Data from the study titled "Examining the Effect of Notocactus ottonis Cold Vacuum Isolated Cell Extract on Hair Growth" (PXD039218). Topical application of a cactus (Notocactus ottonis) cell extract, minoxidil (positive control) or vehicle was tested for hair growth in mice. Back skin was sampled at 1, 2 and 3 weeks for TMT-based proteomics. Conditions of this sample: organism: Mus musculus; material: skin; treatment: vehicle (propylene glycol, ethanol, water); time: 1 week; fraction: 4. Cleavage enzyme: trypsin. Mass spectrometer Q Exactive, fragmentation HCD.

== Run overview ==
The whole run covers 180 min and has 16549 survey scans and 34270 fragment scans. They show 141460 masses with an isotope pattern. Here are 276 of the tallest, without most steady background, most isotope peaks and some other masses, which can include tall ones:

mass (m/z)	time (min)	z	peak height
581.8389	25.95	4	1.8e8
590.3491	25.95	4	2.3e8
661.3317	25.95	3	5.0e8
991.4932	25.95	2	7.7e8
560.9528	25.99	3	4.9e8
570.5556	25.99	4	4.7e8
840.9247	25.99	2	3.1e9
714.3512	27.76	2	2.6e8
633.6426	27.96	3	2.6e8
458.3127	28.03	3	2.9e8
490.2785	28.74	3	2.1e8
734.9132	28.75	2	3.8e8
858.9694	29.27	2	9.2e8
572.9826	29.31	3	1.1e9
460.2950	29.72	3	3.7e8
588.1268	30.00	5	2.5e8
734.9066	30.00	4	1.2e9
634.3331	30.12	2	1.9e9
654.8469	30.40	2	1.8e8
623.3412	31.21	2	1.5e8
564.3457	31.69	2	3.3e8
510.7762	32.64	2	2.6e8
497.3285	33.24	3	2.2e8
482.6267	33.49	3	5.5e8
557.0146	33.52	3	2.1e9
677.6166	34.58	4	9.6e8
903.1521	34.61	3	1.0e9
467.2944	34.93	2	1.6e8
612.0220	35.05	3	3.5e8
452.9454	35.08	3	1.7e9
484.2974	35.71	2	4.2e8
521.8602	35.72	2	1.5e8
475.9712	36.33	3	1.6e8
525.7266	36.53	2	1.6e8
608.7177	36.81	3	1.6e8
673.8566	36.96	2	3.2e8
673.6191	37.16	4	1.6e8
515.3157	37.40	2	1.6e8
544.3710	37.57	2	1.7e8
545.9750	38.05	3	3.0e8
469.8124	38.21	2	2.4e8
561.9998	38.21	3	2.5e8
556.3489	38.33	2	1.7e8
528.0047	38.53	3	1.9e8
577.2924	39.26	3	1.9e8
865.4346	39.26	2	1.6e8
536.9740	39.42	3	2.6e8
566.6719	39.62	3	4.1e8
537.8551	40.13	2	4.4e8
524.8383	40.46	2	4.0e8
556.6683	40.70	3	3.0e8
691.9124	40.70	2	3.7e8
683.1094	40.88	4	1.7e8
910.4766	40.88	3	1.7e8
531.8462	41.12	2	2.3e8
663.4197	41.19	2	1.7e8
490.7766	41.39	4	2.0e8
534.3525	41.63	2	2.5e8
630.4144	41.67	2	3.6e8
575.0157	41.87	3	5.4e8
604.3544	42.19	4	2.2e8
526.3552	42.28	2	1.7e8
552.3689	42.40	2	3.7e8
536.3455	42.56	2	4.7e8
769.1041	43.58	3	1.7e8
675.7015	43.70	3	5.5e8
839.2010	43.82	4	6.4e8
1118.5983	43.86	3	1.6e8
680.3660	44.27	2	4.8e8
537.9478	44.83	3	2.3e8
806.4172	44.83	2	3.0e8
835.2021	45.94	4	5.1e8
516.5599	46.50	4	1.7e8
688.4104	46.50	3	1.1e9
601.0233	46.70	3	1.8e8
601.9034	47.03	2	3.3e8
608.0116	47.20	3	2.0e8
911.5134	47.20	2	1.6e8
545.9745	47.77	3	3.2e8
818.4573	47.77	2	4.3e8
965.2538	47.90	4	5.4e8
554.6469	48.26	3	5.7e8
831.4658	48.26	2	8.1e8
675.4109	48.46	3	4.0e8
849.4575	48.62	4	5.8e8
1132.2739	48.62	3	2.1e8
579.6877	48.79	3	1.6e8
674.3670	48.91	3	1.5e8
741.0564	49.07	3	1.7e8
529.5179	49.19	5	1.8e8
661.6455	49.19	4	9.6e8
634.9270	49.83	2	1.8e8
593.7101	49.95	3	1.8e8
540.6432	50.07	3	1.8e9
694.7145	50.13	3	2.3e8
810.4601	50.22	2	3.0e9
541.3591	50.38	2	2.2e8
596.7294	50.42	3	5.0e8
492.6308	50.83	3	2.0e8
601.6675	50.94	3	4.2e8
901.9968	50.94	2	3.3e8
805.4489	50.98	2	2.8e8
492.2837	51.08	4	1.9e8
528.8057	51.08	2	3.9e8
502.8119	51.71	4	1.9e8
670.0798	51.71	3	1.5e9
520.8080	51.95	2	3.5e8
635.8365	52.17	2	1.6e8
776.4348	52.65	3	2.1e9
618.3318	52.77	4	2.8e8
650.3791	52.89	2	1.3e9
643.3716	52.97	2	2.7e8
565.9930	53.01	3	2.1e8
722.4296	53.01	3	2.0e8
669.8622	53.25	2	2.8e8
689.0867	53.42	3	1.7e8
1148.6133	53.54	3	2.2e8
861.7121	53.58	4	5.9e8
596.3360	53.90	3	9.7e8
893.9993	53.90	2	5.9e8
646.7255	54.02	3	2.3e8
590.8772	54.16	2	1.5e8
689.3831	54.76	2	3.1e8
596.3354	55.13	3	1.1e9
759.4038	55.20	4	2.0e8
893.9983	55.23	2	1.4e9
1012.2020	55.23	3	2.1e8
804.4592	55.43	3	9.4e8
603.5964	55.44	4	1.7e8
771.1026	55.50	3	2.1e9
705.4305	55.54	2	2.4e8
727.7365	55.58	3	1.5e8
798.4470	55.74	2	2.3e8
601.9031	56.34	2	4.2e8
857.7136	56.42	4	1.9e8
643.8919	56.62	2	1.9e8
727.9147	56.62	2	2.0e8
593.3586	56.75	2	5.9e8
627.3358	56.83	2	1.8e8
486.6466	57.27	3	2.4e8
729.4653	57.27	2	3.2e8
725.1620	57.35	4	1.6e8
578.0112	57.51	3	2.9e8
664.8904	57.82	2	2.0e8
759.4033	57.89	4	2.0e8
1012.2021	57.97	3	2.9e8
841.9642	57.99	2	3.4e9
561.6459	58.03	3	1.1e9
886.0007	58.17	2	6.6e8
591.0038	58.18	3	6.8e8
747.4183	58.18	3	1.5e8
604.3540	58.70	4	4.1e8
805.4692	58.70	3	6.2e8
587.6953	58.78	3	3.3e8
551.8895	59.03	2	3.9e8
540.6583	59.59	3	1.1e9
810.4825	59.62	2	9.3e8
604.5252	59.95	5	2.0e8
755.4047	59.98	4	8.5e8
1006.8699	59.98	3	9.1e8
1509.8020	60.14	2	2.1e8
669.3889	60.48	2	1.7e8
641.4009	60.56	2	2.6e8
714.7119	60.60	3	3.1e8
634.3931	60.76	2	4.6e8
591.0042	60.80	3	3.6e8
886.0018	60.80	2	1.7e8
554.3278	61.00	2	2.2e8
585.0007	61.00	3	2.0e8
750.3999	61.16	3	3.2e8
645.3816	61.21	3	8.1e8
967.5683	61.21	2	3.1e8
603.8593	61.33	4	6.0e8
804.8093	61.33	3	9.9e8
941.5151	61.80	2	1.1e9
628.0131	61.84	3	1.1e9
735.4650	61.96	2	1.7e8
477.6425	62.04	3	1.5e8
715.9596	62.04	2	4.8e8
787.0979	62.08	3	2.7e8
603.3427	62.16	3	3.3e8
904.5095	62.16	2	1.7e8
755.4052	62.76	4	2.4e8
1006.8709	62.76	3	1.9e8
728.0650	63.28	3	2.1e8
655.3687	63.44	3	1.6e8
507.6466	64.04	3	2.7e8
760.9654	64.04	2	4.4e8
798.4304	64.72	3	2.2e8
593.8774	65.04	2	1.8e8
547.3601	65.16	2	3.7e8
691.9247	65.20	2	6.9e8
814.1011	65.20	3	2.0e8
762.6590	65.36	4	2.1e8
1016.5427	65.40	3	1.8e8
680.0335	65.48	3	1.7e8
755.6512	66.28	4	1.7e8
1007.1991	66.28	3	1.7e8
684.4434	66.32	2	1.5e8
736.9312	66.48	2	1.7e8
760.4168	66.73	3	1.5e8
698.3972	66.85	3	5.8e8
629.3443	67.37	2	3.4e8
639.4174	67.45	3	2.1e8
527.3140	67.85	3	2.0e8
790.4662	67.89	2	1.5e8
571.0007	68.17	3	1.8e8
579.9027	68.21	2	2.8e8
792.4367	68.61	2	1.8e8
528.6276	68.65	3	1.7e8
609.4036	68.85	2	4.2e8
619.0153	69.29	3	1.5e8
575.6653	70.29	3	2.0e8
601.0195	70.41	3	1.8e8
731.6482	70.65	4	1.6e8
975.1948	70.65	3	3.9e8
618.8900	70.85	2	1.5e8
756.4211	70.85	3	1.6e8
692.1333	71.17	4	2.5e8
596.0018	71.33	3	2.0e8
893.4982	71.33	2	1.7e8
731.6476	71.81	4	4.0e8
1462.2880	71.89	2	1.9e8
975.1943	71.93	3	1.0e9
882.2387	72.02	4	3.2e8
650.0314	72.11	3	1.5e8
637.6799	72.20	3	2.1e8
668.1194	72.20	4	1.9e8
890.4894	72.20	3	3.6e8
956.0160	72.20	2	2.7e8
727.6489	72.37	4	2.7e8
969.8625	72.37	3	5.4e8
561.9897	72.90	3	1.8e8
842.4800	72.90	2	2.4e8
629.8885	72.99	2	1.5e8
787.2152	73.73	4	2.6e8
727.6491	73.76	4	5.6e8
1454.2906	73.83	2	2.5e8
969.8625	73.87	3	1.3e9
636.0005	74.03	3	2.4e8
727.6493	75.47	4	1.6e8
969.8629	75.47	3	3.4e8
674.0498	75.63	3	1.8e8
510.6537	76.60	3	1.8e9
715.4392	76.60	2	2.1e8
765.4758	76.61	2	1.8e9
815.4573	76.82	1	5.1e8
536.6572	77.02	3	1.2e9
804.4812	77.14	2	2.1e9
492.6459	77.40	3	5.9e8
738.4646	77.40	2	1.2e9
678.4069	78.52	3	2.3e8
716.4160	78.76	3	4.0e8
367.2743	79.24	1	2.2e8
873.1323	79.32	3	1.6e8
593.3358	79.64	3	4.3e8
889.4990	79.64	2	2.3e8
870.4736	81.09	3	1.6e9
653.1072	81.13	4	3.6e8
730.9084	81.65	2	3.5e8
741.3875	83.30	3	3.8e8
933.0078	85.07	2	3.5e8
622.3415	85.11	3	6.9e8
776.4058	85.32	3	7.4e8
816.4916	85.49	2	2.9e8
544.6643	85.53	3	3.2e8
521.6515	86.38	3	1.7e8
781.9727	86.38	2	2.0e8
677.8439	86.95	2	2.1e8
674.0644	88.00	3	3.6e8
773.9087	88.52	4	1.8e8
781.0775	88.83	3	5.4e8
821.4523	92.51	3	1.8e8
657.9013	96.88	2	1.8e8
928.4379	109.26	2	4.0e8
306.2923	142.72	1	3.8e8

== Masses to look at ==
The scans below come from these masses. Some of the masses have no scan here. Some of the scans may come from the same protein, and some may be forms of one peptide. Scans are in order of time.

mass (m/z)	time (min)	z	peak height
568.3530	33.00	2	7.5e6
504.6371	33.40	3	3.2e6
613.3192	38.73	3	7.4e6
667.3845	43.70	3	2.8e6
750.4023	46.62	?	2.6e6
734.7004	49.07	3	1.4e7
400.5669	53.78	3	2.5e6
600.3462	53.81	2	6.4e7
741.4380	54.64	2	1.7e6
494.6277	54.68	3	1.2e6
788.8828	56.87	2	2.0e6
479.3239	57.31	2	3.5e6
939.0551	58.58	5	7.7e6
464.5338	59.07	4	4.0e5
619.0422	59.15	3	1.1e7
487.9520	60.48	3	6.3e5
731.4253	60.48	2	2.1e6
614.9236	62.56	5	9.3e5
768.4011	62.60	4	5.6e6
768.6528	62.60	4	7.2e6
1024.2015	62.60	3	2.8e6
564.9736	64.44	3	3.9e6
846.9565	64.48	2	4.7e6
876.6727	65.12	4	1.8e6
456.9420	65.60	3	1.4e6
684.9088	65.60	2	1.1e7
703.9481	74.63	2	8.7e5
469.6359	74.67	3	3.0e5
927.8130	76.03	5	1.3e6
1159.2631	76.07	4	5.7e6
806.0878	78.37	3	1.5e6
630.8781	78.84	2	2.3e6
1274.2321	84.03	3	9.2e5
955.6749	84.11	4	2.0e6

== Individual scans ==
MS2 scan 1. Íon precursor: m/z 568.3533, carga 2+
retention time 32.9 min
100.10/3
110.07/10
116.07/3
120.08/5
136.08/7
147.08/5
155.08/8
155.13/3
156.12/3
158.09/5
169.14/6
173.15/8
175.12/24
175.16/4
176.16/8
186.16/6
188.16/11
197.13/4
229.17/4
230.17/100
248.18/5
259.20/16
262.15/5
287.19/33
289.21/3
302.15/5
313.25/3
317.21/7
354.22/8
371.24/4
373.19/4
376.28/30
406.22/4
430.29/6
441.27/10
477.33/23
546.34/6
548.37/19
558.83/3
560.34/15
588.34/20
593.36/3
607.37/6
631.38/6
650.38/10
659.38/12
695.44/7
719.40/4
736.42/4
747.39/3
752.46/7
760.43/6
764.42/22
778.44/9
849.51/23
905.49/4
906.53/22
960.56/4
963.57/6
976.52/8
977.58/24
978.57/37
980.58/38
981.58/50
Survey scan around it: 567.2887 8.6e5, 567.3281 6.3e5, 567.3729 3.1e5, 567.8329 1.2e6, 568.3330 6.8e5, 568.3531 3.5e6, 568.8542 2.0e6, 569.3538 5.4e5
Annotation: 376.28: y1 +K(+229.16); 477.33: y2 +T; 548.37: y3 +A; 695.44: y4 +F; 752.46: y5 +G; 849.51: y6 +P; 287.19: b1 +(+229.16)-G; 441.27: b3 +PG; 588.34: b4 +F; 659.38: b5 +A; 760.43: b6 +T; 259.20: a1; 560.34: a4; 631.38: a5; 302.15: internal PGF; 373.19: internal PGFA; 120.08: F immonium; 230.17: tag ion
Call: (+229.16)-GPGFATK(+229.16)
Confidence in the match: very high

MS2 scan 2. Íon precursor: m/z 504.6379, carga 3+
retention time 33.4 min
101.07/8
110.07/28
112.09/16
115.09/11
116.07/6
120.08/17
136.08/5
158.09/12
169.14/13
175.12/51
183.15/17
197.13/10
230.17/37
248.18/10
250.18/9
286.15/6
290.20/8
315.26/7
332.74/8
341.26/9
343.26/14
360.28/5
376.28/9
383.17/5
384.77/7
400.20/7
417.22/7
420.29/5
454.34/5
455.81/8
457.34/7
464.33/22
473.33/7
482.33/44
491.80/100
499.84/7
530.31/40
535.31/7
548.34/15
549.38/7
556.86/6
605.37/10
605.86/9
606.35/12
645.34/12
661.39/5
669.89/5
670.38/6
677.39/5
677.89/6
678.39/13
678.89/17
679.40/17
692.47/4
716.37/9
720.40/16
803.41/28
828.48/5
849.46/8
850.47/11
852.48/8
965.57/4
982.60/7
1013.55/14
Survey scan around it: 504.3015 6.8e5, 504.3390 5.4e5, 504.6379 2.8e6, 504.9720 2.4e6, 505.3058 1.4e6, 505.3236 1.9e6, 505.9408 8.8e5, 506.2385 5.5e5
Annotation: 175.12: y1 +R; 417.22: y3 +NQ; 530.31: y4 +L; 645.34: y5 +D; 716.37: y6 +A; 803.41: y7 +S; 1013.55: y9 +PI; 343.26: b1 +(+229.16)-I; 250.18: b2++ +R; 982.60: b7; 491.80: b7++; 548.34: b8++ +L; 605.37: b9++ +N; 158.09: y1-NH3; 286.15: y2-NH3; 400.20: y3-NH3; 482.33: b2-NH3; 290.20: b3-NH3++; 692.47: b4-NH3; 965.57: b7-NH3; 315.26: a1; 101.07: Q immonium; 112.09: R-NH3 immonium; 230.17: tag ion
Call: (+229.16)-IRPISADLNQR
Confidence in the match: very high

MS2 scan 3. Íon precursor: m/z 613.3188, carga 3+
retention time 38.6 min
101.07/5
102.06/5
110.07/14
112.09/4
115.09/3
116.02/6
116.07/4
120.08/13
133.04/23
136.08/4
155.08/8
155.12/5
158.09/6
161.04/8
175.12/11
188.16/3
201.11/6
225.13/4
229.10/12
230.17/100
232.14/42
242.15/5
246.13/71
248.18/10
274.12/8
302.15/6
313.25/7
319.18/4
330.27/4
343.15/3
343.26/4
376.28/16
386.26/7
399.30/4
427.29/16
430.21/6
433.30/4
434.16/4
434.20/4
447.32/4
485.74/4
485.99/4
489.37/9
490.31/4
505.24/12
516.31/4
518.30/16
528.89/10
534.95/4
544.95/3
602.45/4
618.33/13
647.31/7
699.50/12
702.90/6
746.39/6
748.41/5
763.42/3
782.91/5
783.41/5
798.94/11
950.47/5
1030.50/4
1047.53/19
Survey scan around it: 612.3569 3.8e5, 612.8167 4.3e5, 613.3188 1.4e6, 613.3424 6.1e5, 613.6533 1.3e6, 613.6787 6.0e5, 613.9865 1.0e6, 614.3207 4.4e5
Annotation: 175.12: y1 +R; 232.14: y2 +G; 434.20: y4 +SD; 505.24: y5 +A; 618.33: y6 +L; 746.39: y7 +Q; 950.47: y9 +GF; 1047.53: y10 +P; 702.90: y11++ +K(+229.16); 782.91: y12++ +C(+57.02); 274.12: b2 +C(+57.02)I; 434.16: b3 +C(+57.02); 158.09: y1-NH3; 1030.50: y10-NH3; 133.04: a1; 246.13: a2; 302.15: internal PGF; 430.21: internal PGFQ; 101.07: Q immonium; 112.09: R-NH3 immonium; 120.08: F immonium; 230.17: tag ion; 783.41: y12++ 13C
Call: C(+57.02)IC(+57.02)K(+229.16)PGFQLASDGR
Confidence in the match: very high

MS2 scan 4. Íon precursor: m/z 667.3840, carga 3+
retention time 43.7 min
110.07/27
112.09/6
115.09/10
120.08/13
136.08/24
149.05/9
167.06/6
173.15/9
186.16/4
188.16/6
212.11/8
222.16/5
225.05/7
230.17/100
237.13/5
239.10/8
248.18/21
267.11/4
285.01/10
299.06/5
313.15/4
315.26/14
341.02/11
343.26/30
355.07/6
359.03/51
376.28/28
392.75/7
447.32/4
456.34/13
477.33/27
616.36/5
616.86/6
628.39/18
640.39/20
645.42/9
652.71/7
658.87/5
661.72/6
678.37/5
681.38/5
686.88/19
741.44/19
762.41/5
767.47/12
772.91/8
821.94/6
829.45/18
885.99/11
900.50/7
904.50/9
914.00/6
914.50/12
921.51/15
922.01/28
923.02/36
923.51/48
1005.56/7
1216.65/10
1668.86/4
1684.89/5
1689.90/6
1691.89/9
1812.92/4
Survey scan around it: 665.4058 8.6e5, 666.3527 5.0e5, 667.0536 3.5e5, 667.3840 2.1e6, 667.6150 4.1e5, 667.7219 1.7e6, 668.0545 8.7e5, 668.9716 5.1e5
Annotation: 376.28: y1 +K(+229.16); 477.33: y2 +T; 640.39: y3 +Y; 741.44: y4 +T; 904.50: y5 +Y; 1005.56: y6 +T; 1216.65: y8 +PN; 686.88: y9++ +R; 772.91: y11++ +GD; 829.45: y12++ +I; 343.26: b1 +(+229.16)-L; 456.34: b2 +I; 628.39: b4 +GD; 392.75: b5++ +R; 762.41: b11++; 678.37: y9-NH3++; 767.47: b5-NH3; 315.26: a1; 661.72: precursor-NH3+++; 313.15: internal PNT; 112.09: R-NH3 immonium; 136.08: Y immonium; 230.17: tag ion
Call: (+229.16)-LIGDRPNTYTYTK(+229.16)
Confidence in the match: very high

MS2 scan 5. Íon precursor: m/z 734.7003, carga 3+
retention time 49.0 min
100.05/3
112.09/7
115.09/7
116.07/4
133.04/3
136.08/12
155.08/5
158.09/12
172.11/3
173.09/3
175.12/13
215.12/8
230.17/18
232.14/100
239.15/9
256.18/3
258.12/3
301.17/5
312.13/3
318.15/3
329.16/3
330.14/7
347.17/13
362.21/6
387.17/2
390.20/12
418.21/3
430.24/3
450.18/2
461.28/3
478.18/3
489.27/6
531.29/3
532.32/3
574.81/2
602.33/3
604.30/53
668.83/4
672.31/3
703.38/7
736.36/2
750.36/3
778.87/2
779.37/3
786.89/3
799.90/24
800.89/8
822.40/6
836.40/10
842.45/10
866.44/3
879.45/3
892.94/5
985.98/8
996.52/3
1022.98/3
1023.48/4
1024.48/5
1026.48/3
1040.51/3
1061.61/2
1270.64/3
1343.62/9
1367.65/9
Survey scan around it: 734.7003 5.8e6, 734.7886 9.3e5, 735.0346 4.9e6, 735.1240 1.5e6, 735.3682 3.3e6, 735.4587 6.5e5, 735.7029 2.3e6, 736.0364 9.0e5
Annotation: 175.12: y1 +R; 232.14: y2 +G; 347.17: y3 +N(+0.98); 418.21: y4 +A; 531.29: y5 +L; 602.33: y6 +A; 866.44: y8 +YT; 1026.48: y9 +C(+57.02); 1343.62: y12 +PGY; 672.31: y12++; 799.90: y14++ +VR; 390.20: b1 +(+229.16)-C(+57.02); 489.27: b2 +V; 604.30: b3 +D; 703.38: b4 +V; 430.24: b5++ +R; 668.83: b9++; 750.36: b10++ +Y; 800.89: b11++ +T; 836.40: b12++ +A; 892.94: b13++ +L; 985.98: b15++ +AN(+0.98); 158.09: y1-NH3; 215.12: y2-NH3; 329.16: y3-H2O; 330.14: y3-NH3; 842.45: b5-NH3; 996.52: b7-NH3; 362.21: a1; 461.28: a2; 155.08: internal PG; 173.09: internal TA; 256.18: internal VR; 318.15: internal PGY; 478.18: internal PGYC(+57.02); 112.09: R-NH3 immonium; 133.04: C(cam) immonium; 136.08: Y immonium; 230.17: tag ion
Call: (+229.16)-C(+57.02)VDVRPGYC(+57.02)YTALAN(+0.98)GR
Confidence in the match: very high

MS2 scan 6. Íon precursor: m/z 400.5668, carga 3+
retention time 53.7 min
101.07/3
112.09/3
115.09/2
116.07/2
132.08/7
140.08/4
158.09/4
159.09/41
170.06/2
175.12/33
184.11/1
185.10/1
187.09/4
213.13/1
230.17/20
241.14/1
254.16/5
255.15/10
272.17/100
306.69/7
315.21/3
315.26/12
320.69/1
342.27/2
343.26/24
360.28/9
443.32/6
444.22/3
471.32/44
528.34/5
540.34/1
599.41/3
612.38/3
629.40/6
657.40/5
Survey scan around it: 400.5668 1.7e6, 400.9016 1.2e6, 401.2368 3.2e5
Annotation: 175.12: y1 +R; 272.17: y2 +P; 444.22: y4 +GD; 343.26: b1 +(+229.16)-I; 471.32: b2 +Q; 657.40: b3 +W; 158.09: y1-NH3; 254.16: y2-H2O; 255.15: y2-NH3; 315.26: a1; 443.32: a2; 629.40: a3; 101.07: Q immonium; 112.09: R-NH3 immonium; 159.09: W immonium; 230.17: tag ion
Call: (+229.16)-IQWVGDPR
Confidence in the match: very high

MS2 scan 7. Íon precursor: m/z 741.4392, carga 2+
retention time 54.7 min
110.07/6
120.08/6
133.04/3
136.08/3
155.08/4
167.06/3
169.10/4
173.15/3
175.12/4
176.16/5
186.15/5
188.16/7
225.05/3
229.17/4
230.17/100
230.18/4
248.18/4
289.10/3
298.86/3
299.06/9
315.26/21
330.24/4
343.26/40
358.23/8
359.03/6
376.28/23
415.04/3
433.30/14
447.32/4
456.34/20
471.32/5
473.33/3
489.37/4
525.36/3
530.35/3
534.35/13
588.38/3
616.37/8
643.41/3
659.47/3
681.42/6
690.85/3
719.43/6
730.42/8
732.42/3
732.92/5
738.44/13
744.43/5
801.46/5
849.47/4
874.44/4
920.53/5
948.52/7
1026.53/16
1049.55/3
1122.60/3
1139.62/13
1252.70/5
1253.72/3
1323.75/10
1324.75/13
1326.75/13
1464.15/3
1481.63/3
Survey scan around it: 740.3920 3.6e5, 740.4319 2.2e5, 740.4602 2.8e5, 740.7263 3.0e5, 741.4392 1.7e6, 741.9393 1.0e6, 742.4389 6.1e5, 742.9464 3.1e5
Annotation: 376.28: y1 +K(+229.16); 433.30: y2 +G; 534.35: y3 +T; 681.42: y4 +F; 738.44: y5 +G; 1026.53: y7 +C(+57.02)Q; 1139.62: y8 +I; 343.26: b1 +(+229.16)-I; 456.34: b2 +I; 616.37: b3 +C(+57.02); 744.43: b4 +Q; 801.46: b5 +G; 948.52: b6 +F; 849.47: y6-NH3; 1122.60: y8-NH3; 315.26: a1; 588.38: a3; 920.53: a6; 732.92: precursor-NH3++; 289.10: internal C(+57.02)Q; 120.08: F immonium; 133.04: C(cam) immonium; 230.17: tag ion
Call: (+229.16)-IIC(+57.02)QGFTGK(+229.16)
Confidence in the match: very high

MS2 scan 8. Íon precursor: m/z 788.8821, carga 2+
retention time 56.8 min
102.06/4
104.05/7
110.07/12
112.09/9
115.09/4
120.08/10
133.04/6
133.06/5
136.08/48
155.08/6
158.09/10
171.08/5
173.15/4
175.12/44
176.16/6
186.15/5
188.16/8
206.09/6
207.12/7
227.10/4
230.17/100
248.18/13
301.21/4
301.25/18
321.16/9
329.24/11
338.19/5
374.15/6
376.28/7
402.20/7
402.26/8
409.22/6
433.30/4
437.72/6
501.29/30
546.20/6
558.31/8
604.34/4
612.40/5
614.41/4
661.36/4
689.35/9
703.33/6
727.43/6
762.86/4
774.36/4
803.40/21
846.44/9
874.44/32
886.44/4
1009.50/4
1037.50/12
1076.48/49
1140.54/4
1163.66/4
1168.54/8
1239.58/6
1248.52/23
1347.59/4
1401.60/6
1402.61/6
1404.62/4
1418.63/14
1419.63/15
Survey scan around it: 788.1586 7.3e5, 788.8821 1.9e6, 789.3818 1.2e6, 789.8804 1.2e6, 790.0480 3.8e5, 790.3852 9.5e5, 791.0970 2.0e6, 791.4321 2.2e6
Annotation: 175.12: y1 +R; 338.19: y2 +Y; 409.22: y3 +A; 703.33: y5 +YM; 774.36: y6 +A; 1076.48: y9 +GMN; 1248.52: y11 +GD; 329.24: b1 +(+229.16)-V; 501.29: b3 +GD; 558.31: b4 +G; 689.35: b5 +M; 803.40: b6 +N; 874.44: b7 +A; 1037.50: b8 +Y; 1168.54: b9 +M; 1239.58: b10 +A; 158.09: y1-NH3; 321.16: y2-NH3; 301.25: a1; 661.36: a5; 846.44: a7; 1009.50: a8; 1140.54: a9; 374.15: internal GMNA; 104.05: M immonium; 112.09: R-NH3 immonium; 136.08: Y immonium; 230.17: tag ion
Call: (+229.16)-VGDGMNAYMAYR
Confidence in the match: very high

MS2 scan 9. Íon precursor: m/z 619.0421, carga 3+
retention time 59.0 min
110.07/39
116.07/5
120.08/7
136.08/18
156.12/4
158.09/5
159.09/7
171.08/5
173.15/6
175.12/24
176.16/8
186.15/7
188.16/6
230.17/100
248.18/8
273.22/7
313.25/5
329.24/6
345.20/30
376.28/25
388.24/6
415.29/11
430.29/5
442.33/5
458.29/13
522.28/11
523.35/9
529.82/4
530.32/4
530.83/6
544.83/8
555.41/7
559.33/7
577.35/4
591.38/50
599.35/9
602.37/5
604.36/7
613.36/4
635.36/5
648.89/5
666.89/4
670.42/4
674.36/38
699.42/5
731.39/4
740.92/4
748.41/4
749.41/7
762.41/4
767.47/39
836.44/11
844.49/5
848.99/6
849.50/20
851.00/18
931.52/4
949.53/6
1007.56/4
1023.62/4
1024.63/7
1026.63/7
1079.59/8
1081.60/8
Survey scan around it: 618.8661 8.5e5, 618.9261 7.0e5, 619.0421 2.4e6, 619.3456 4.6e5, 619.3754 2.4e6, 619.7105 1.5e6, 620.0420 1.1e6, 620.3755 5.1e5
Annotation: 376.28: y1 +K(+229.16); 523.35: y2 +F; 670.42: y3 +F; 767.47: y4 +P; 591.38: y6++ +GK(+229.16); 648.89: y7++ +N(+0.98); 699.42: y8++ +T; 345.20: b1 +(+229.16)-D; 458.29: b2 +I; 559.33: b3 +T; 674.36: b4 +N(+0.98); 731.39: b5 +G; 544.83: b6++ +K(+229.16); 666.89: b8++ +PF; 430.29: a2; 613.36: precursor-NH3+++; 530.32: internal N(+0.98)GK(+229.16); 120.08: F immonium; 230.17: tag ion
Call: (+229.16)-DITN(+0.98)GK(+229.16)PFFK(+229.16)
Confidence in the match: very high

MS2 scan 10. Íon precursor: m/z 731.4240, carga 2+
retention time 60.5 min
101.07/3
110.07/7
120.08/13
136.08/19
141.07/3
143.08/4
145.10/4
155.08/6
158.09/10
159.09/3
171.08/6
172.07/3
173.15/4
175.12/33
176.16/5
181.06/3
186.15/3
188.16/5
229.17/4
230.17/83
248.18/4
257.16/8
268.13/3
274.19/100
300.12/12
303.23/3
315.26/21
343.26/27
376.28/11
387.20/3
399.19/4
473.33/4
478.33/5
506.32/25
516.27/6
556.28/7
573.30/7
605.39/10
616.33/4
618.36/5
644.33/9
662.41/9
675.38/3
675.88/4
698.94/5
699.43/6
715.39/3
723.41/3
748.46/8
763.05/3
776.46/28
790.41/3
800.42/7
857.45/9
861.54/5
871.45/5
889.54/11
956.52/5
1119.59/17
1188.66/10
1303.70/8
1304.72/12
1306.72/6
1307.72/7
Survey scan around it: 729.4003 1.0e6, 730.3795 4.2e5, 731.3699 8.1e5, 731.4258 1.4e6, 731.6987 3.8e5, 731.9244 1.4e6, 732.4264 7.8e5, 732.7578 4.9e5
Annotation: 175.12: y1 +R; 274.19: y2 +V; 573.30: y5 +PSD; 857.45: y8 +GNL; 956.52: y9 +V; 1119.59: y10 +Y; 343.26: b1 +(+229.16)-I; 506.32: b2 +Y; 605.39: b3 +V; 662.41: b4 +G; 776.46: b5 +N; 889.54: b6 +L; 1188.66: b9 +PSD; 158.09: y1-NH3; 257.16: y2-NH3; 556.28: y5-NH3; 315.26: a1; 478.33: a2; 748.46: a5; 861.54: a6; 172.07: internal GN; 300.12: internal PSD; 399.19: internal PSDV; 136.08: Y immonium; 230.17: tag ion
Call: (+229.16)-IYVGNLPSDVR
Confidence in the match: very high

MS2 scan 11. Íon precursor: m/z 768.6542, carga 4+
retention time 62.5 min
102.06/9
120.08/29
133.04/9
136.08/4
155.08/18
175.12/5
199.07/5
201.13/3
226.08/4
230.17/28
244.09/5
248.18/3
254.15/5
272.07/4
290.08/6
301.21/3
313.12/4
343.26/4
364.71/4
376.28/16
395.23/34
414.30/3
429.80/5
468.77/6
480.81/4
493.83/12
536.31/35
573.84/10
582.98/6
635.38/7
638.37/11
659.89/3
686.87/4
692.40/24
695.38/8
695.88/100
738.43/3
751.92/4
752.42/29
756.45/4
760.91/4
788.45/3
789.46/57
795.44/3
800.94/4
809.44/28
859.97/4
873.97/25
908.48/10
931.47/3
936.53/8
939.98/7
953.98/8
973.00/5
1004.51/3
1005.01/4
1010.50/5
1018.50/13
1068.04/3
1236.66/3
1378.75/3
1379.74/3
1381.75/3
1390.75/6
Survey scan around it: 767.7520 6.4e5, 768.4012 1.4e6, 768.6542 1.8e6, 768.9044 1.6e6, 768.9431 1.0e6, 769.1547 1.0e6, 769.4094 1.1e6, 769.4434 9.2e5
Annotation: 376.28: y1 +K(+229.16); 536.31: y2 +C(+57.02); 635.38: y3 +V; 692.40: y4 +G; 789.46: y5 +P; 395.23: y5++; 936.53: y6 +F; 468.77: y6++; 343.26: b1 +(+229.16)-I; 429.80: b4++ +K(+229.16)GT; 493.83: b5++ +Q; 573.84: b6++ +C(+57.02); 638.37: b7++ +E; 1390.75: b8 +D; 695.88: b8++; 752.42: b9++ +I; 809.44: b10++ +N; 873.97: b11++ +E; 953.98: b12++ +C(+57.02); 1018.50: b13++ +E; 1068.04: b14++ +V; 686.87: b8-H2O++; 800.94: b10-NH3++; 155.08: internal PG; 226.08: internal NE-H2O; 244.09: internal NE; 254.15: internal PGV; 272.07: internal C(+57.02)E-H2O; 290.08: internal C(+57.02)E; 102.06: E immonium; 120.08: F immonium; 133.04: C(cam) immonium; 230.17: tag ion
Call: (+229.16)-IK(+229.16)GTQC(+57.02)EDINEC(+57.02)EVFPGVC(+57.02)K(+229.16) with an M+1 precursor
Confidence in the match: very high

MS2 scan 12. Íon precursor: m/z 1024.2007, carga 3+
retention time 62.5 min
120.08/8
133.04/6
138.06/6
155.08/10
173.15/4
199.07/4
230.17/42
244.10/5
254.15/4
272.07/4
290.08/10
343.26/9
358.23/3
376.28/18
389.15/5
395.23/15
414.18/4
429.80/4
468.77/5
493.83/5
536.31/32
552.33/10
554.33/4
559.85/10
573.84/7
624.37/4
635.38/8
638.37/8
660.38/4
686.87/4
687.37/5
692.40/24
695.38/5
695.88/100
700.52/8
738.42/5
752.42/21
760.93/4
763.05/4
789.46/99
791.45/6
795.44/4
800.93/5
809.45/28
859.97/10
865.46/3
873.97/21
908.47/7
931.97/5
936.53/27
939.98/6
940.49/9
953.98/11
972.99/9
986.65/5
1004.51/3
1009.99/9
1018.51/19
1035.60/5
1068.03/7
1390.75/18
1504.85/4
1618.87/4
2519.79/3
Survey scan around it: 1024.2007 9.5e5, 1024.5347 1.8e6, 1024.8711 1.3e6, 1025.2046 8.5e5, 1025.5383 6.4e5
Annotation: 376.28: y1 +K(+229.16); 536.31: y2 +C(+57.02); 635.38: y3 +V; 692.40: y4 +G; 789.46: y5 +P; 395.23: y5++; 936.53: y6 +F; 468.77: y6++; 1035.60: y7 +V; 343.26: b1 +(+229.16)-I; 700.52: b2 +K(+229.16); 429.80: b4++ +GT; 986.65: b5 +Q; 493.83: b5++; 573.84: b6++ +C(+57.02); 638.37: b7++ +E; 1390.75: b8 +D; 695.88: b8++; 752.42: b9++ +I; 809.45: b10++ +N; 873.97: b11++ +E; 953.98: b12++ +C(+57.02); 1018.51: b13++ +E; 1068.03: b14++ +V; 686.87: b8-H2O++; 687.37: b8-NH3++; 800.93: b10-NH3++; 865.46: b11-NH3++; 1009.99: b13-NH3++; 155.08: internal PG; 244.10: internal NE; 254.15: internal PGV; 272.07: internal C(+57.02)E-H2O; 290.08: internal C(+57.02)E; 389.15: internal C(+57.02)EV; 414.18: internal PGVC(+57.02); 120.08: F immonium; 133.04: C(cam) immonium; 230.17: tag ion
Call: (+229.16)-IK(+229.16)GTQC(+57.02)EDINEC(+57.02)EVFPGVC(+57.02)K(+229.16)
Confidence in the match: very high

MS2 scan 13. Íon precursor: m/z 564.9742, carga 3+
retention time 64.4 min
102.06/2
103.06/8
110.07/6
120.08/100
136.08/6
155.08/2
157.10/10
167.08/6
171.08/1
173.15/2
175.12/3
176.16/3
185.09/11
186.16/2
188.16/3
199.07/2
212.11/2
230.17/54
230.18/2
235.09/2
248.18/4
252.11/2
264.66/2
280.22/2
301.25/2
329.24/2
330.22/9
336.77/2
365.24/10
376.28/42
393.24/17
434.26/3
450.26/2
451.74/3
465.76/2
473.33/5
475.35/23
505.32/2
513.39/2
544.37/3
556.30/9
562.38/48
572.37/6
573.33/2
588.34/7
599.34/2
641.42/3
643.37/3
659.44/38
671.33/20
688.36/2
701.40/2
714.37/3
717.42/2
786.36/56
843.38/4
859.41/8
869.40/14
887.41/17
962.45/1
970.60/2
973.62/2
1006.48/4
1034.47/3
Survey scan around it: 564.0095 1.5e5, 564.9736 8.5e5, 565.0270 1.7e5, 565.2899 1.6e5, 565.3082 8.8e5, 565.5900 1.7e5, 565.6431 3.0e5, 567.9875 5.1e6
Annotation: 376.28: y1 +K(+229.16); 475.35: y2 +V; 562.38: y3 +S; 659.44: y4 +P; 330.22: y4++; 393.24: b1 +(+229.16)-Y; 556.30: b2 +Y; 671.33: b3 +D; 786.36: b4 +D; 887.41: b5 +T; 1034.47: b6 +F; 544.37: y3-H2O; 641.42: y4-H2O; 869.40: b5-H2O; 365.24: a1; 859.41: a5; 1006.48: a6; 157.10: internal PS-CO; 167.08: internal PS-H2O; 185.09: internal PS; 120.08: F immonium; 136.08: Y immonium; 230.17: tag ion
Call: (+229.16)-YYDDTFPSVK(+229.16)
Confidence in the match: very high

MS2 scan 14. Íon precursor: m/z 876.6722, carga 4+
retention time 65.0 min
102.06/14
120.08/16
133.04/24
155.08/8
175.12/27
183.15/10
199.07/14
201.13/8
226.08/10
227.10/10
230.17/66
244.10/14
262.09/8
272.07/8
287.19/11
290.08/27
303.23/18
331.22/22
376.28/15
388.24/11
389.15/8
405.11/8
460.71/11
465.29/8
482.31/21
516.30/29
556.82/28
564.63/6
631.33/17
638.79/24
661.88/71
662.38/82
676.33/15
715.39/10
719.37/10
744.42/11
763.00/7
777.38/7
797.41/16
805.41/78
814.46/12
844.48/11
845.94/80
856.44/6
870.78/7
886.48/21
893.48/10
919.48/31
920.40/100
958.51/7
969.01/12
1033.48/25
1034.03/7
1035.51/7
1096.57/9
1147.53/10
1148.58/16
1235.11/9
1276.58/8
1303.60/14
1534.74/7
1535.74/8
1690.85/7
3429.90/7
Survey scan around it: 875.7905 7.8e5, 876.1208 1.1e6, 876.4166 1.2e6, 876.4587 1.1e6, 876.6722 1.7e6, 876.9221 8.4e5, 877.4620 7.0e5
Annotation: 175.12: y1 +R; 805.41: y7; 719.37: y10++ +C(+57.02)K(+229.16)N(+0.98); 797.41: y12++ +GV; 1690.85: y13 +P; 845.94: y13++; 919.48: y14++ +F; 969.01: y15++ +V; 287.19: b1 +(+229.16)-G; 388.24: b2 +T; 516.30: b3 +Q; 676.33: b4 +C(+57.02); 920.40: b6 +ED; 1033.48: b7 +I; 1147.53: b8 +N; 1276.58: b9 +E; 155.08: internal PG; 226.08: internal NE-H2O; 244.10: internal NE; 262.09: internal C(+57.02)E-CO; 272.07: internal C(+57.02)E-H2O; 290.08: internal C(+57.02)E; 389.15: internal C(+57.02)EV; 405.11: internal C(+57.02)ED; 886.48: internal PGVC(+57.02)K(+229.16)N(+0.98); 102.06: E immonium; 120.08: F immonium; 133.04: C(cam) immonium; 230.17: tag ion
Call: (+229.16)-GTQC(+57.02)EDINEC(+57.02)EVFPGVC(+57.02)K(+229.16)N(+0.98)GLC(+57.02)VNSR with an M+2 precursor
Confidence in the match: high

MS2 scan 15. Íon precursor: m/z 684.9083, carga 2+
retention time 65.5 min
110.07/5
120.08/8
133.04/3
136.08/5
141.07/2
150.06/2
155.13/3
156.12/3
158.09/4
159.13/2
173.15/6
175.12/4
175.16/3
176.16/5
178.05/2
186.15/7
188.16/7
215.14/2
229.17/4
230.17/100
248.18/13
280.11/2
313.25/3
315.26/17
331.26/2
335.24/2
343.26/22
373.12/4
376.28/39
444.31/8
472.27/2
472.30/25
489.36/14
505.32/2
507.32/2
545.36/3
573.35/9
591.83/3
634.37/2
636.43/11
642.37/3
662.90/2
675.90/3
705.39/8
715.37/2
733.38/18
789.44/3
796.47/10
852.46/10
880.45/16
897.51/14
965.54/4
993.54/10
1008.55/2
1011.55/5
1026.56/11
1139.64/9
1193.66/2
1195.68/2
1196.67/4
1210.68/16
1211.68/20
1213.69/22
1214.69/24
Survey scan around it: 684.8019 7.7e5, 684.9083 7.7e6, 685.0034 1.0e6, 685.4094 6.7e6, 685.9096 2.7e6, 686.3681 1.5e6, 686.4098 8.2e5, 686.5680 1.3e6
Annotation: 376.28: y1 +K(+229.16); 489.36: y2 +L; 636.43: y3 +F; 796.47: y4 +C(+57.02); 897.51: y5 +T; 1026.56: y6 +E; 343.26: b1 +(+229.16)-L; 472.30: b2 +E; 573.35: b3 +T; 733.38: b4 +C(+57.02); 880.45: b5 +F; 993.54: b6 +L; 1008.55: y6-H2O; 715.37: b4-H2O; 315.26: a1; 444.31: a2; 545.36: a3; 705.39: a4; 852.46: a5; 965.54: a6; 675.90: precursor-H2O++; 120.08: F immonium; 133.04: C(cam) immonium; 230.17: tag ion
Call: (+229.16)-LETC(+57.02)FLK(+229.16)
Confidence in the match: very high

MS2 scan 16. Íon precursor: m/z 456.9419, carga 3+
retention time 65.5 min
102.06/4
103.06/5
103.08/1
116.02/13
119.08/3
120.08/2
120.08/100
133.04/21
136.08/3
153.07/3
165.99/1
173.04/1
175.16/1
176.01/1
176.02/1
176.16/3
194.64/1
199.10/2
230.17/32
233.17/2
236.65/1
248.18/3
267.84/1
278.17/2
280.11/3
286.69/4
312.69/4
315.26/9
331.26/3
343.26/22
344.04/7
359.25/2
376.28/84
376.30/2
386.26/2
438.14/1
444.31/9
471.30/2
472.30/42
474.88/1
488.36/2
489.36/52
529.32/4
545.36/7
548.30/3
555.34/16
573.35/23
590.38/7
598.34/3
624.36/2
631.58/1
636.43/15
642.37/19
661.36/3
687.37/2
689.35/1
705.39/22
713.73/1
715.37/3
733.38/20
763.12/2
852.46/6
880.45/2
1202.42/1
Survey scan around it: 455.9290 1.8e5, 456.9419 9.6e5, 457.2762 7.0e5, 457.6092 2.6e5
The same neutral mass as scan 15, in a different charge state and at about the same time. Recurring here: scan 15's b1, b2, b3, b4, b5, y1, y2 and y3.
Annotation: 376.28: y1 +K(+229.16); 489.36: y2 +L; 636.43: y3 +F; 343.26: b1 +(+229.16)-L; 472.30: b2 +E; 573.35: b3 +T; 733.38: b4 +C(+57.02); 880.45: b5 +F; 359.25: y1-NH3; 555.34: b3-H2O; 715.37: b4-H2O; 315.26: a1; 444.31: a2; 545.36: a3; 705.39: a4; 852.46: a5; 102.06: E immonium; 120.08: F immonium; 133.04: C(cam) immonium; 230.17: tag ion
Call: (+229.16)-LETC(+57.02)FLK(+229.16)
Confidence in the match: very high

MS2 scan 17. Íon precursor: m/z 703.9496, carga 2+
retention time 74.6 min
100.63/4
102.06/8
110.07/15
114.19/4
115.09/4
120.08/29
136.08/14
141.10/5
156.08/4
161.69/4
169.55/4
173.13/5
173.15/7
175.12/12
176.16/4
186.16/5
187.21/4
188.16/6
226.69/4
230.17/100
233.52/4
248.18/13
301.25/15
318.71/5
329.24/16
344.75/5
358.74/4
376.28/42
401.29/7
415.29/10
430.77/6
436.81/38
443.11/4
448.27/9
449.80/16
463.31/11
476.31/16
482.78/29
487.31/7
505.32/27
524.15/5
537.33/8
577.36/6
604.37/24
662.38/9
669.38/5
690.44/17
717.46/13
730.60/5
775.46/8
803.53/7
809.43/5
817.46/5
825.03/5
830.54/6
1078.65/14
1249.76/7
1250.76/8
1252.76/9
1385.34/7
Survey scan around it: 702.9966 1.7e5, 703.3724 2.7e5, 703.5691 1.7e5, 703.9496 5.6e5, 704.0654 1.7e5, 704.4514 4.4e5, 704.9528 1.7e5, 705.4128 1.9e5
Annotation: 376.28: y1 +K(+229.16); 463.31: y2 +S; 577.36: y3 +N; 690.44: y4 +L; 803.53: y5 +I; 1078.65: y7 +FQ; 329.24: b1 +(+229.16)-V; 476.31: b2 +F; 604.37: b3 +Q; 717.46: b4 +I; 830.54: b5 +L; 301.25: a1; 120.08: F immonium; 230.17: tag ion
Call: (+229.16)-VFQILNSK(+229.16)
Confidence in the match: very high

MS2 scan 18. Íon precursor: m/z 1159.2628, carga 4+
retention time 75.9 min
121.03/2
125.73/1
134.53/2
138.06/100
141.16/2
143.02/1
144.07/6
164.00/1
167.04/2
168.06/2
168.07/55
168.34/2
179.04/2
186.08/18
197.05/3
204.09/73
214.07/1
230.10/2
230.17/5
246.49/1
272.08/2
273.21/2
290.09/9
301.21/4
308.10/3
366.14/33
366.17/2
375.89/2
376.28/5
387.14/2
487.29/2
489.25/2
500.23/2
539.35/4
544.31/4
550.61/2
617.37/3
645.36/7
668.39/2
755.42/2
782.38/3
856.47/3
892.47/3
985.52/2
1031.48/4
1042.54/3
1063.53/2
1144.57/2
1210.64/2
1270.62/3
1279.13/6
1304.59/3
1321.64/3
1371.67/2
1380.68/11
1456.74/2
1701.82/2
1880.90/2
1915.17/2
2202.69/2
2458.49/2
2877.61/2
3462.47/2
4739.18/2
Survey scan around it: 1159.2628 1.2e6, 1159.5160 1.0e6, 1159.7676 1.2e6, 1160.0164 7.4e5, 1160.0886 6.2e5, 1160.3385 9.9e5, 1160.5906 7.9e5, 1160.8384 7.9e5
Annotation: 376.28: y1 +K(+229.16); 539.35: y2 +Y; 668.39: y3 +E; 755.42: y4 +S; 856.47: y5 +T; 301.21: b1 +(+229.16)-A; 487.29: b2 +W; 544.31: b3 +G; 645.36: b4 +T; 1031.48: b7 +PC(+57.02)E; 1144.57: b8 +L; 1304.59: b9 +C(+57.02); 1701.82: b13; 273.21: a1; 617.37: a4; 138.06: HexNAc fragment oxonium; 144.07: HexNAc fragment oxonium; 168.07: HexNAc-2H2O oxonium; 186.08: HexNAc-H2O oxonium; 204.09: HexNAc oxonium; 366.14: HexHexNAc oxonium; 1279.13: Y0++; 1380.68: Y1++; 387.14: internal PC(+57.02)E; 230.17: tag ion
Call: (+229.16)-AWGTPC(+57.02)ELC(+57.02)PSVNTSEYK(+229.16), glycosylated (about 2077 Da of glycan, composition uncertain)
Confidence in the match: high

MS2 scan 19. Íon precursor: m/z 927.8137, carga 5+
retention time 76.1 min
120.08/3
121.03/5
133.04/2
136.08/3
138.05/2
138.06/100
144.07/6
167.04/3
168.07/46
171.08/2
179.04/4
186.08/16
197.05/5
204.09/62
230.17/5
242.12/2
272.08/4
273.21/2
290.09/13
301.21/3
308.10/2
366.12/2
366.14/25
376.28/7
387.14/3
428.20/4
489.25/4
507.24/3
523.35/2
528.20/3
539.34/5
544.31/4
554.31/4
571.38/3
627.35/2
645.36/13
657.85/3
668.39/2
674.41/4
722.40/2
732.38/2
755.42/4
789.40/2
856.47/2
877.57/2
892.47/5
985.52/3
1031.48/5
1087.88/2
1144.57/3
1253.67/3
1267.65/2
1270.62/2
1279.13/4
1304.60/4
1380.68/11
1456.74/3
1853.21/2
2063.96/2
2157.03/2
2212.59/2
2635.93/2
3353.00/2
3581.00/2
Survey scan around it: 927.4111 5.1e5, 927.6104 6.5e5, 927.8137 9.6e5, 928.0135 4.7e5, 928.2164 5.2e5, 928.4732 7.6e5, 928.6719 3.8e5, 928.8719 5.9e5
Annotation: 376.28: y1 +K(+229.16); 539.34: y2 +Y; 668.39: y3 +E; 755.42: y4 +S; 856.47: y5 +T; 1253.67: y9; 301.21: b1 +(+229.16)-A; 544.31: b3 +WG; 645.36: b4 +T; 1031.48: b7 +PC(+57.02)E; 1144.57: b8 +L; 1304.60: b9 +C(+57.02); 627.35: b4-H2O; 273.21: a1; 138.06: HexNAc fragment oxonium; 144.07: HexNAc fragment oxonium; 168.07: HexNAc-2H2O oxonium; 186.08: HexNAc-H2O oxonium; 204.09: HexNAc oxonium; 366.14: HexHexNAc oxonium; 528.20: Hex2HexNAc oxonium; 1279.13: Y0++; 1380.68: Y1++; 387.14: internal PC(+57.02)E; 133.04: C(cam) immonium; 136.08: Y immonium; 230.17: tag ion
Call: (+229.16)-AWGTPC(+57.02)ELC(+57.02)PSVNTSEYK(+229.16) with an N-glycan of about 2077 Da, composition not settled, taking the precursor as the M+1 isotope peak
Confidence in the match: high

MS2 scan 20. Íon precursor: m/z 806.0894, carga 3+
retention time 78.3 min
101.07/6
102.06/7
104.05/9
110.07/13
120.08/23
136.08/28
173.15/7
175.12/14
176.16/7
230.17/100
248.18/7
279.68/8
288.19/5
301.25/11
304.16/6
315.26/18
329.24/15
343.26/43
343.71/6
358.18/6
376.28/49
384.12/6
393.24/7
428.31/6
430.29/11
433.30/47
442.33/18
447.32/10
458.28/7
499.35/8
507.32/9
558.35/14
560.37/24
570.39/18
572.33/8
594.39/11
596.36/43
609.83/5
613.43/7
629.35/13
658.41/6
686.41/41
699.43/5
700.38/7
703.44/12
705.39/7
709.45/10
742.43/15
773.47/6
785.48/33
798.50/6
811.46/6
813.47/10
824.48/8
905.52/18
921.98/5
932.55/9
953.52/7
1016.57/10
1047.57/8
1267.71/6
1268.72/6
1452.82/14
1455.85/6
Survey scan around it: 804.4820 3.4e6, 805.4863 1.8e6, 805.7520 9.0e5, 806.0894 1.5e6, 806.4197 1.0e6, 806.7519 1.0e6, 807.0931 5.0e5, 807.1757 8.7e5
Annotation: 376.28: y1 +K(+229.16); 433.30: y2 +G; 596.36: y3 +Y; 709.45: y4 +I; 824.48: y5 +D; 953.52: y6 +E; 343.26: b1 +(+229.16)-I; 430.29: b2 +S; 558.35: b3 +Q; 686.41: b4 +Q; 785.48: b5 +V; 932.55: b6 +F; 1047.57: b7 +D; 315.26: a1; 658.41: a4; 101.07: Q immonium; 102.06: E immonium; 104.05: M immonium; 120.08: F immonium; 136.08: Y immonium; 230.17: tag ion
Call: (+229.16)-ISQQVFDGNNMEDIYGK(+229.16)
Confidence in the match: very high

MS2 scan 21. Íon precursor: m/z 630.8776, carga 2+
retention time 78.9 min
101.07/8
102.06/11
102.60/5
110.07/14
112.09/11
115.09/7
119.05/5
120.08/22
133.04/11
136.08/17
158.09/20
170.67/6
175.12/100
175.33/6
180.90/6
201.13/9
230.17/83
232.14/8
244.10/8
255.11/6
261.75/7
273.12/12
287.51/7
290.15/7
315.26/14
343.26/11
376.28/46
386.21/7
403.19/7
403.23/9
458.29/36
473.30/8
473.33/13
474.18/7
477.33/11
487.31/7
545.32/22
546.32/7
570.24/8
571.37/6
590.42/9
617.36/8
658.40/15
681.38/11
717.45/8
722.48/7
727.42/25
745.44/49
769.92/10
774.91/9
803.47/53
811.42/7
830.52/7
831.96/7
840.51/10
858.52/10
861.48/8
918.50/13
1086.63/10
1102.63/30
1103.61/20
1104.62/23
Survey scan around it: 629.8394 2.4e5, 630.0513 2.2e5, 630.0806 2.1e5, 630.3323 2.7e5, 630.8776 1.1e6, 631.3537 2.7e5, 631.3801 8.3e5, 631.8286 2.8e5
Annotation: 175.12: y1 +R; 290.15: y2 +D; 403.23: y3 +L; 803.47: y7; 918.50: y8 +D; 343.26: b1 +(+229.16)-L; 458.29: b2 +D; 545.32: b3 +S; 658.40: b4 +L; 745.44: b5 +S; 858.52: b6 +I; 1086.63: b8 +LD; 158.09: y1-NH3; 273.12: y2-NH3; 386.21: y3-NH3; 727.42: b5-H2O; 840.51: b6-H2O; 315.26: a1; 717.45: a5; 830.52: a6; 201.13: internal SL; 403.19: internal DSLS; 112.09: R-NH3 immonium; 230.17: tag ion
Call: (+229.16)-LDSLSILDR
Confidence in the match: very high

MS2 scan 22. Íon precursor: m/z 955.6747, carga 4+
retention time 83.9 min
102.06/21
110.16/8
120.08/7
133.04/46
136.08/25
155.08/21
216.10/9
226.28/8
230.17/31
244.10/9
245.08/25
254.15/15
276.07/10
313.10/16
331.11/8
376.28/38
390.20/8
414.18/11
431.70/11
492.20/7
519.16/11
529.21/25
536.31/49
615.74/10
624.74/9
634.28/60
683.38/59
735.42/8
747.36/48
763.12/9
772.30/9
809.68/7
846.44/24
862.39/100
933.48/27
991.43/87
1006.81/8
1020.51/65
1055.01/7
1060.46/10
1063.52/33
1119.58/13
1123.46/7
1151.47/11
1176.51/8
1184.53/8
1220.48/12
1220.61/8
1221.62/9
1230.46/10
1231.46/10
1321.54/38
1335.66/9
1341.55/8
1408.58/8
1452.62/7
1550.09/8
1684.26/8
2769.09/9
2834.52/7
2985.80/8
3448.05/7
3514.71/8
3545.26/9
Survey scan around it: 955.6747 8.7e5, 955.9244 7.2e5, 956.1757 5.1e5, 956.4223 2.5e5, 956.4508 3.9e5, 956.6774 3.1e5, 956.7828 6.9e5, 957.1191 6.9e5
Annotation: 376.28: y1 +K(+229.16); 536.31: y2 +C(+57.02); 683.38: y3 +F; 846.44: y4 +Y; 933.48: y5 +S; 1020.51: y6 +S; 1119.58: y7 +V; 390.20: b1 +(+229.16)-C(+57.02); 634.28: b3 +ED; 747.36: b4 +I; 862.39: b5 +D; 991.43: b6 +E; 1151.47: b7 +C(+57.02); 1220.48: b8-H2O; 1321.54: b9-H2O; 155.08: internal PG; 216.10: internal TN; 244.10: internal GGE; 245.08: internal ED; 254.15: internal PGV; 276.07: internal C(+57.02)D; 414.18: internal PGVC(+57.02); 529.21: internal PGVC(+57.02)D; 102.06: E immonium; 120.08: F immonium; 133.04: C(cam) immonium; 136.08: Y immonium; 230.17: tag ion
Call: (+229.16)-C(+57.02)EDIDEC(+57.02)STIPGVC(+57.02)DGGEC(+57.02)TNTVSSYFC(+57.02)K(+229.16) with an M+1 precursor
Confidence in the match: moderate
Runners-up: (+229.16)-C(+57.02)EDIDEC(+57.02)STIPGVC(+57.02)DGGEC(+57.02)TN(+0.98)TVSSYFC(+57.02)K(+229.16) (very low)

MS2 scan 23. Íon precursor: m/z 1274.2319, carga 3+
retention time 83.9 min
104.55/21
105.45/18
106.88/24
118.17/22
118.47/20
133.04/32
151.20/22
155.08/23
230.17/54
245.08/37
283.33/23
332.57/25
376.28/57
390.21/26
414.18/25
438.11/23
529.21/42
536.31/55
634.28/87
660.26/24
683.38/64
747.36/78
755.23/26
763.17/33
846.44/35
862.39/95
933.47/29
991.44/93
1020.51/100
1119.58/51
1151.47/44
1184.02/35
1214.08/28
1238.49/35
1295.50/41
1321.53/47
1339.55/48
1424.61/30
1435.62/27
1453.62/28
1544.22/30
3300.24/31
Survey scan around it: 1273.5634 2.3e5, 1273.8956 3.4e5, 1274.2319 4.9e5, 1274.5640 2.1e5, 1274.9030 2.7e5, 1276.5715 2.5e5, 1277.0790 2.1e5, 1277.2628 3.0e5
Annotation: 376.28: y1 +K(+229.16); 536.31: y2 +C(+57.02); 683.38: y3 +F; 846.44: y4 +Y; 933.47: y5 +S; 1020.51: y6 +S; 1119.58: y7 +V; 1184.02: y19++; 390.21: b1 +(+229.16)-C(+57.02); 634.28: b3 +ED; 747.36: b4 +I; 862.39: b5 +D; 991.44: b6 +E; 1151.47: b7 +C(+57.02); 1238.49: b8 +S; 1339.55: b9 +T; 1321.53: b9-H2O; 155.08: internal PG; 245.08: internal ED; 414.18: internal PGVC(+57.02); 529.21: internal PGVC(+57.02)D; 133.04: C(cam) immonium; 230.17: tag ion
Call: (+229.16)-C(+57.02)EDIDEC(+57.02)STIPGVC(+57.02)DGGEC(+57.02)TNTVSSYFC(+57.02)K(+229.16) with an M+2 precursor
Confidence in the match: very high

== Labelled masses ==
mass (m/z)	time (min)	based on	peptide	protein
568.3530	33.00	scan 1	(+229.16)-GPGFATK(+229.16)	Fbn1
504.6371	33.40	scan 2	(+229.16)-IRPISADLNQR	Far2
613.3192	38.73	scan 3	C(+57.02)IC(+57.02)K(+229.16)PGFQLASDGR	Fbn1
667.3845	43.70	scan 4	(+229.16)-LIGDRPNTYTYTK(+229.16)	Far2
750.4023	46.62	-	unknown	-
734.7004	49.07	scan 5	(+229.16)-C(+57.02)VDVRPGYC(+57.02)YTALAN(+0.98)GR	Fbn1
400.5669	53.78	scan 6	(+229.16)-IQWVGDPR	Mpz
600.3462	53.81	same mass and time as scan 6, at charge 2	(+229.16)-IQWVGDPR	Mpz
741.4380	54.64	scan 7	(+229.16)-IIC(+57.02)QGFTGK(+229.16)	Suclg1
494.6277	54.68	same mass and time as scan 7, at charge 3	(+229.16)-IIC(+57.02)QGFTGK(+229.16)	Suclg1
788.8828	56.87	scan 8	(+229.16)-VGDGMNAYMAYR	Snx2
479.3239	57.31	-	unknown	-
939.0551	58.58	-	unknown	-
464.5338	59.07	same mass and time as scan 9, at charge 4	(+229.16)-DITN(+0.98)GK(+229.16)PFFK(+229.16)	Fbn1
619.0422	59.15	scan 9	(+229.16)-DITN(+0.98)GK(+229.16)PFFK(+229.16)	Fbn1
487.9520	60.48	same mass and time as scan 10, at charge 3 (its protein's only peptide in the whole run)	(+229.16)-IYVGNLPSDVR	Srsf9 (rests on one peptide)
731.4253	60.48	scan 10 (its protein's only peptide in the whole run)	(+229.16)-IYVGNLPSDVR	Srsf9 (rests on one peptide)
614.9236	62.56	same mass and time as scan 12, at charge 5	(+229.16)-IK(+229.16)GTQC(+57.02)EDINEC(+57.02)EVFPGVC(+57.02)K(+229.16)	Fbn1
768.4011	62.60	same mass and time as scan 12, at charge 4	(+229.16)-IK(+229.16)GTQC(+57.02)EDINEC(+57.02)EVFPGVC(+57.02)K(+229.16)	Fbn1
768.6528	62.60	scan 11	(+229.16)-IK(+229.16)GTQC(+57.02)EDINEC(+57.02)EVFPGVC(+57.02)K(+229.16) with an M+1 precursor	Fbn1
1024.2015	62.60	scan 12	(+229.16)-IK(+229.16)GTQC(+57.02)EDINEC(+57.02)EVFPGVC(+57.02)K(+229.16)	Fbn1
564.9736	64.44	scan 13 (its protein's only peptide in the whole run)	(+229.16)-YYDDTFPSVK(+229.16)	Copz2 (rests on one peptide)
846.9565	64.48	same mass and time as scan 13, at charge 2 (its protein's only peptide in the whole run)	(+229.16)-YYDDTFPSVK(+229.16)	Copz2 (rests on one peptide)
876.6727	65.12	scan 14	(+229.16)-GTQC(+57.02)EDINEC(+57.02)EVFPGVC(+57.02)K(+229.16)N(+0.98)GLC(+57.02)VNSR with an M+2 precursor	Fbn1
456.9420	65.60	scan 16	(+229.16)-LETC(+57.02)FLK(+229.16)	Fbn1
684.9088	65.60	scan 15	(+229.16)-LETC(+57.02)FLK(+229.16)	Fbn1
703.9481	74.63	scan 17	(+229.16)-VFQILNSK(+229.16)	Far2
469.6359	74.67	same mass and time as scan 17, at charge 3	(+229.16)-VFQILNSK(+229.16)	Far2
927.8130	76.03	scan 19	(+229.16)-AWGTPC(+57.02)ELC(+57.02)PSVNTSEYK(+229.16) carrying about 2077 Da of N-glycan of unsettled composition, taking the precursor as the M+1 isotope peak	Fbn1
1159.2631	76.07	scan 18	(+229.16)-AWGTPC(+57.02)ELC(+57.02)PSVNTSEYK(+229.16) carrying about 2077 Da of N-glycan of unsettled composition	Fbn1
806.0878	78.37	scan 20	(+229.16)-ISQQVFDGNNMEDIYGK(+229.16)	Mpi
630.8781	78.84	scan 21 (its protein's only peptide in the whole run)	(+229.16)-LDSLSILDR	Mab21l4 (rests on one peptide)
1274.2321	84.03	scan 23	(+229.16)-C(+57.02)EDIDEC(+57.02)STIPGVC(+57.02)DGGEC(+57.02)TNTVSSYFC(+57.02)K(+229.16) with an M+2 precursor	Fbn1
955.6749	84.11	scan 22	(+229.16)-C(+57.02)EDIDEC(+57.02)STIPGVC(+57.02)DGGEC(+57.02)TNTVSSYFC(+57.02)K(+229.16) with an M+1 precursor (uncertain)	Fbn1

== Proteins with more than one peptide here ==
- Scans 1, 3, 5, 9, 11, 12, 14, 15, 16, 18, 19, 22 and 23: 9 peptides of Fibrillin-1 (Fbn1, Q61554, Mus musculus). These scans cover residues 286-314, 328-344, 598-611, 905-932, 957-963, 1013-1029 and 1571-1588 of its 2873 residues.
- Scans 2, 4 and 17: 3 peptides of Fatty acyl-CoA reductase 2 (Far2, Q7TNT2, Mus musculus). These scans cover residues 56-63, 79-89 and 196-208 of its 515 residues.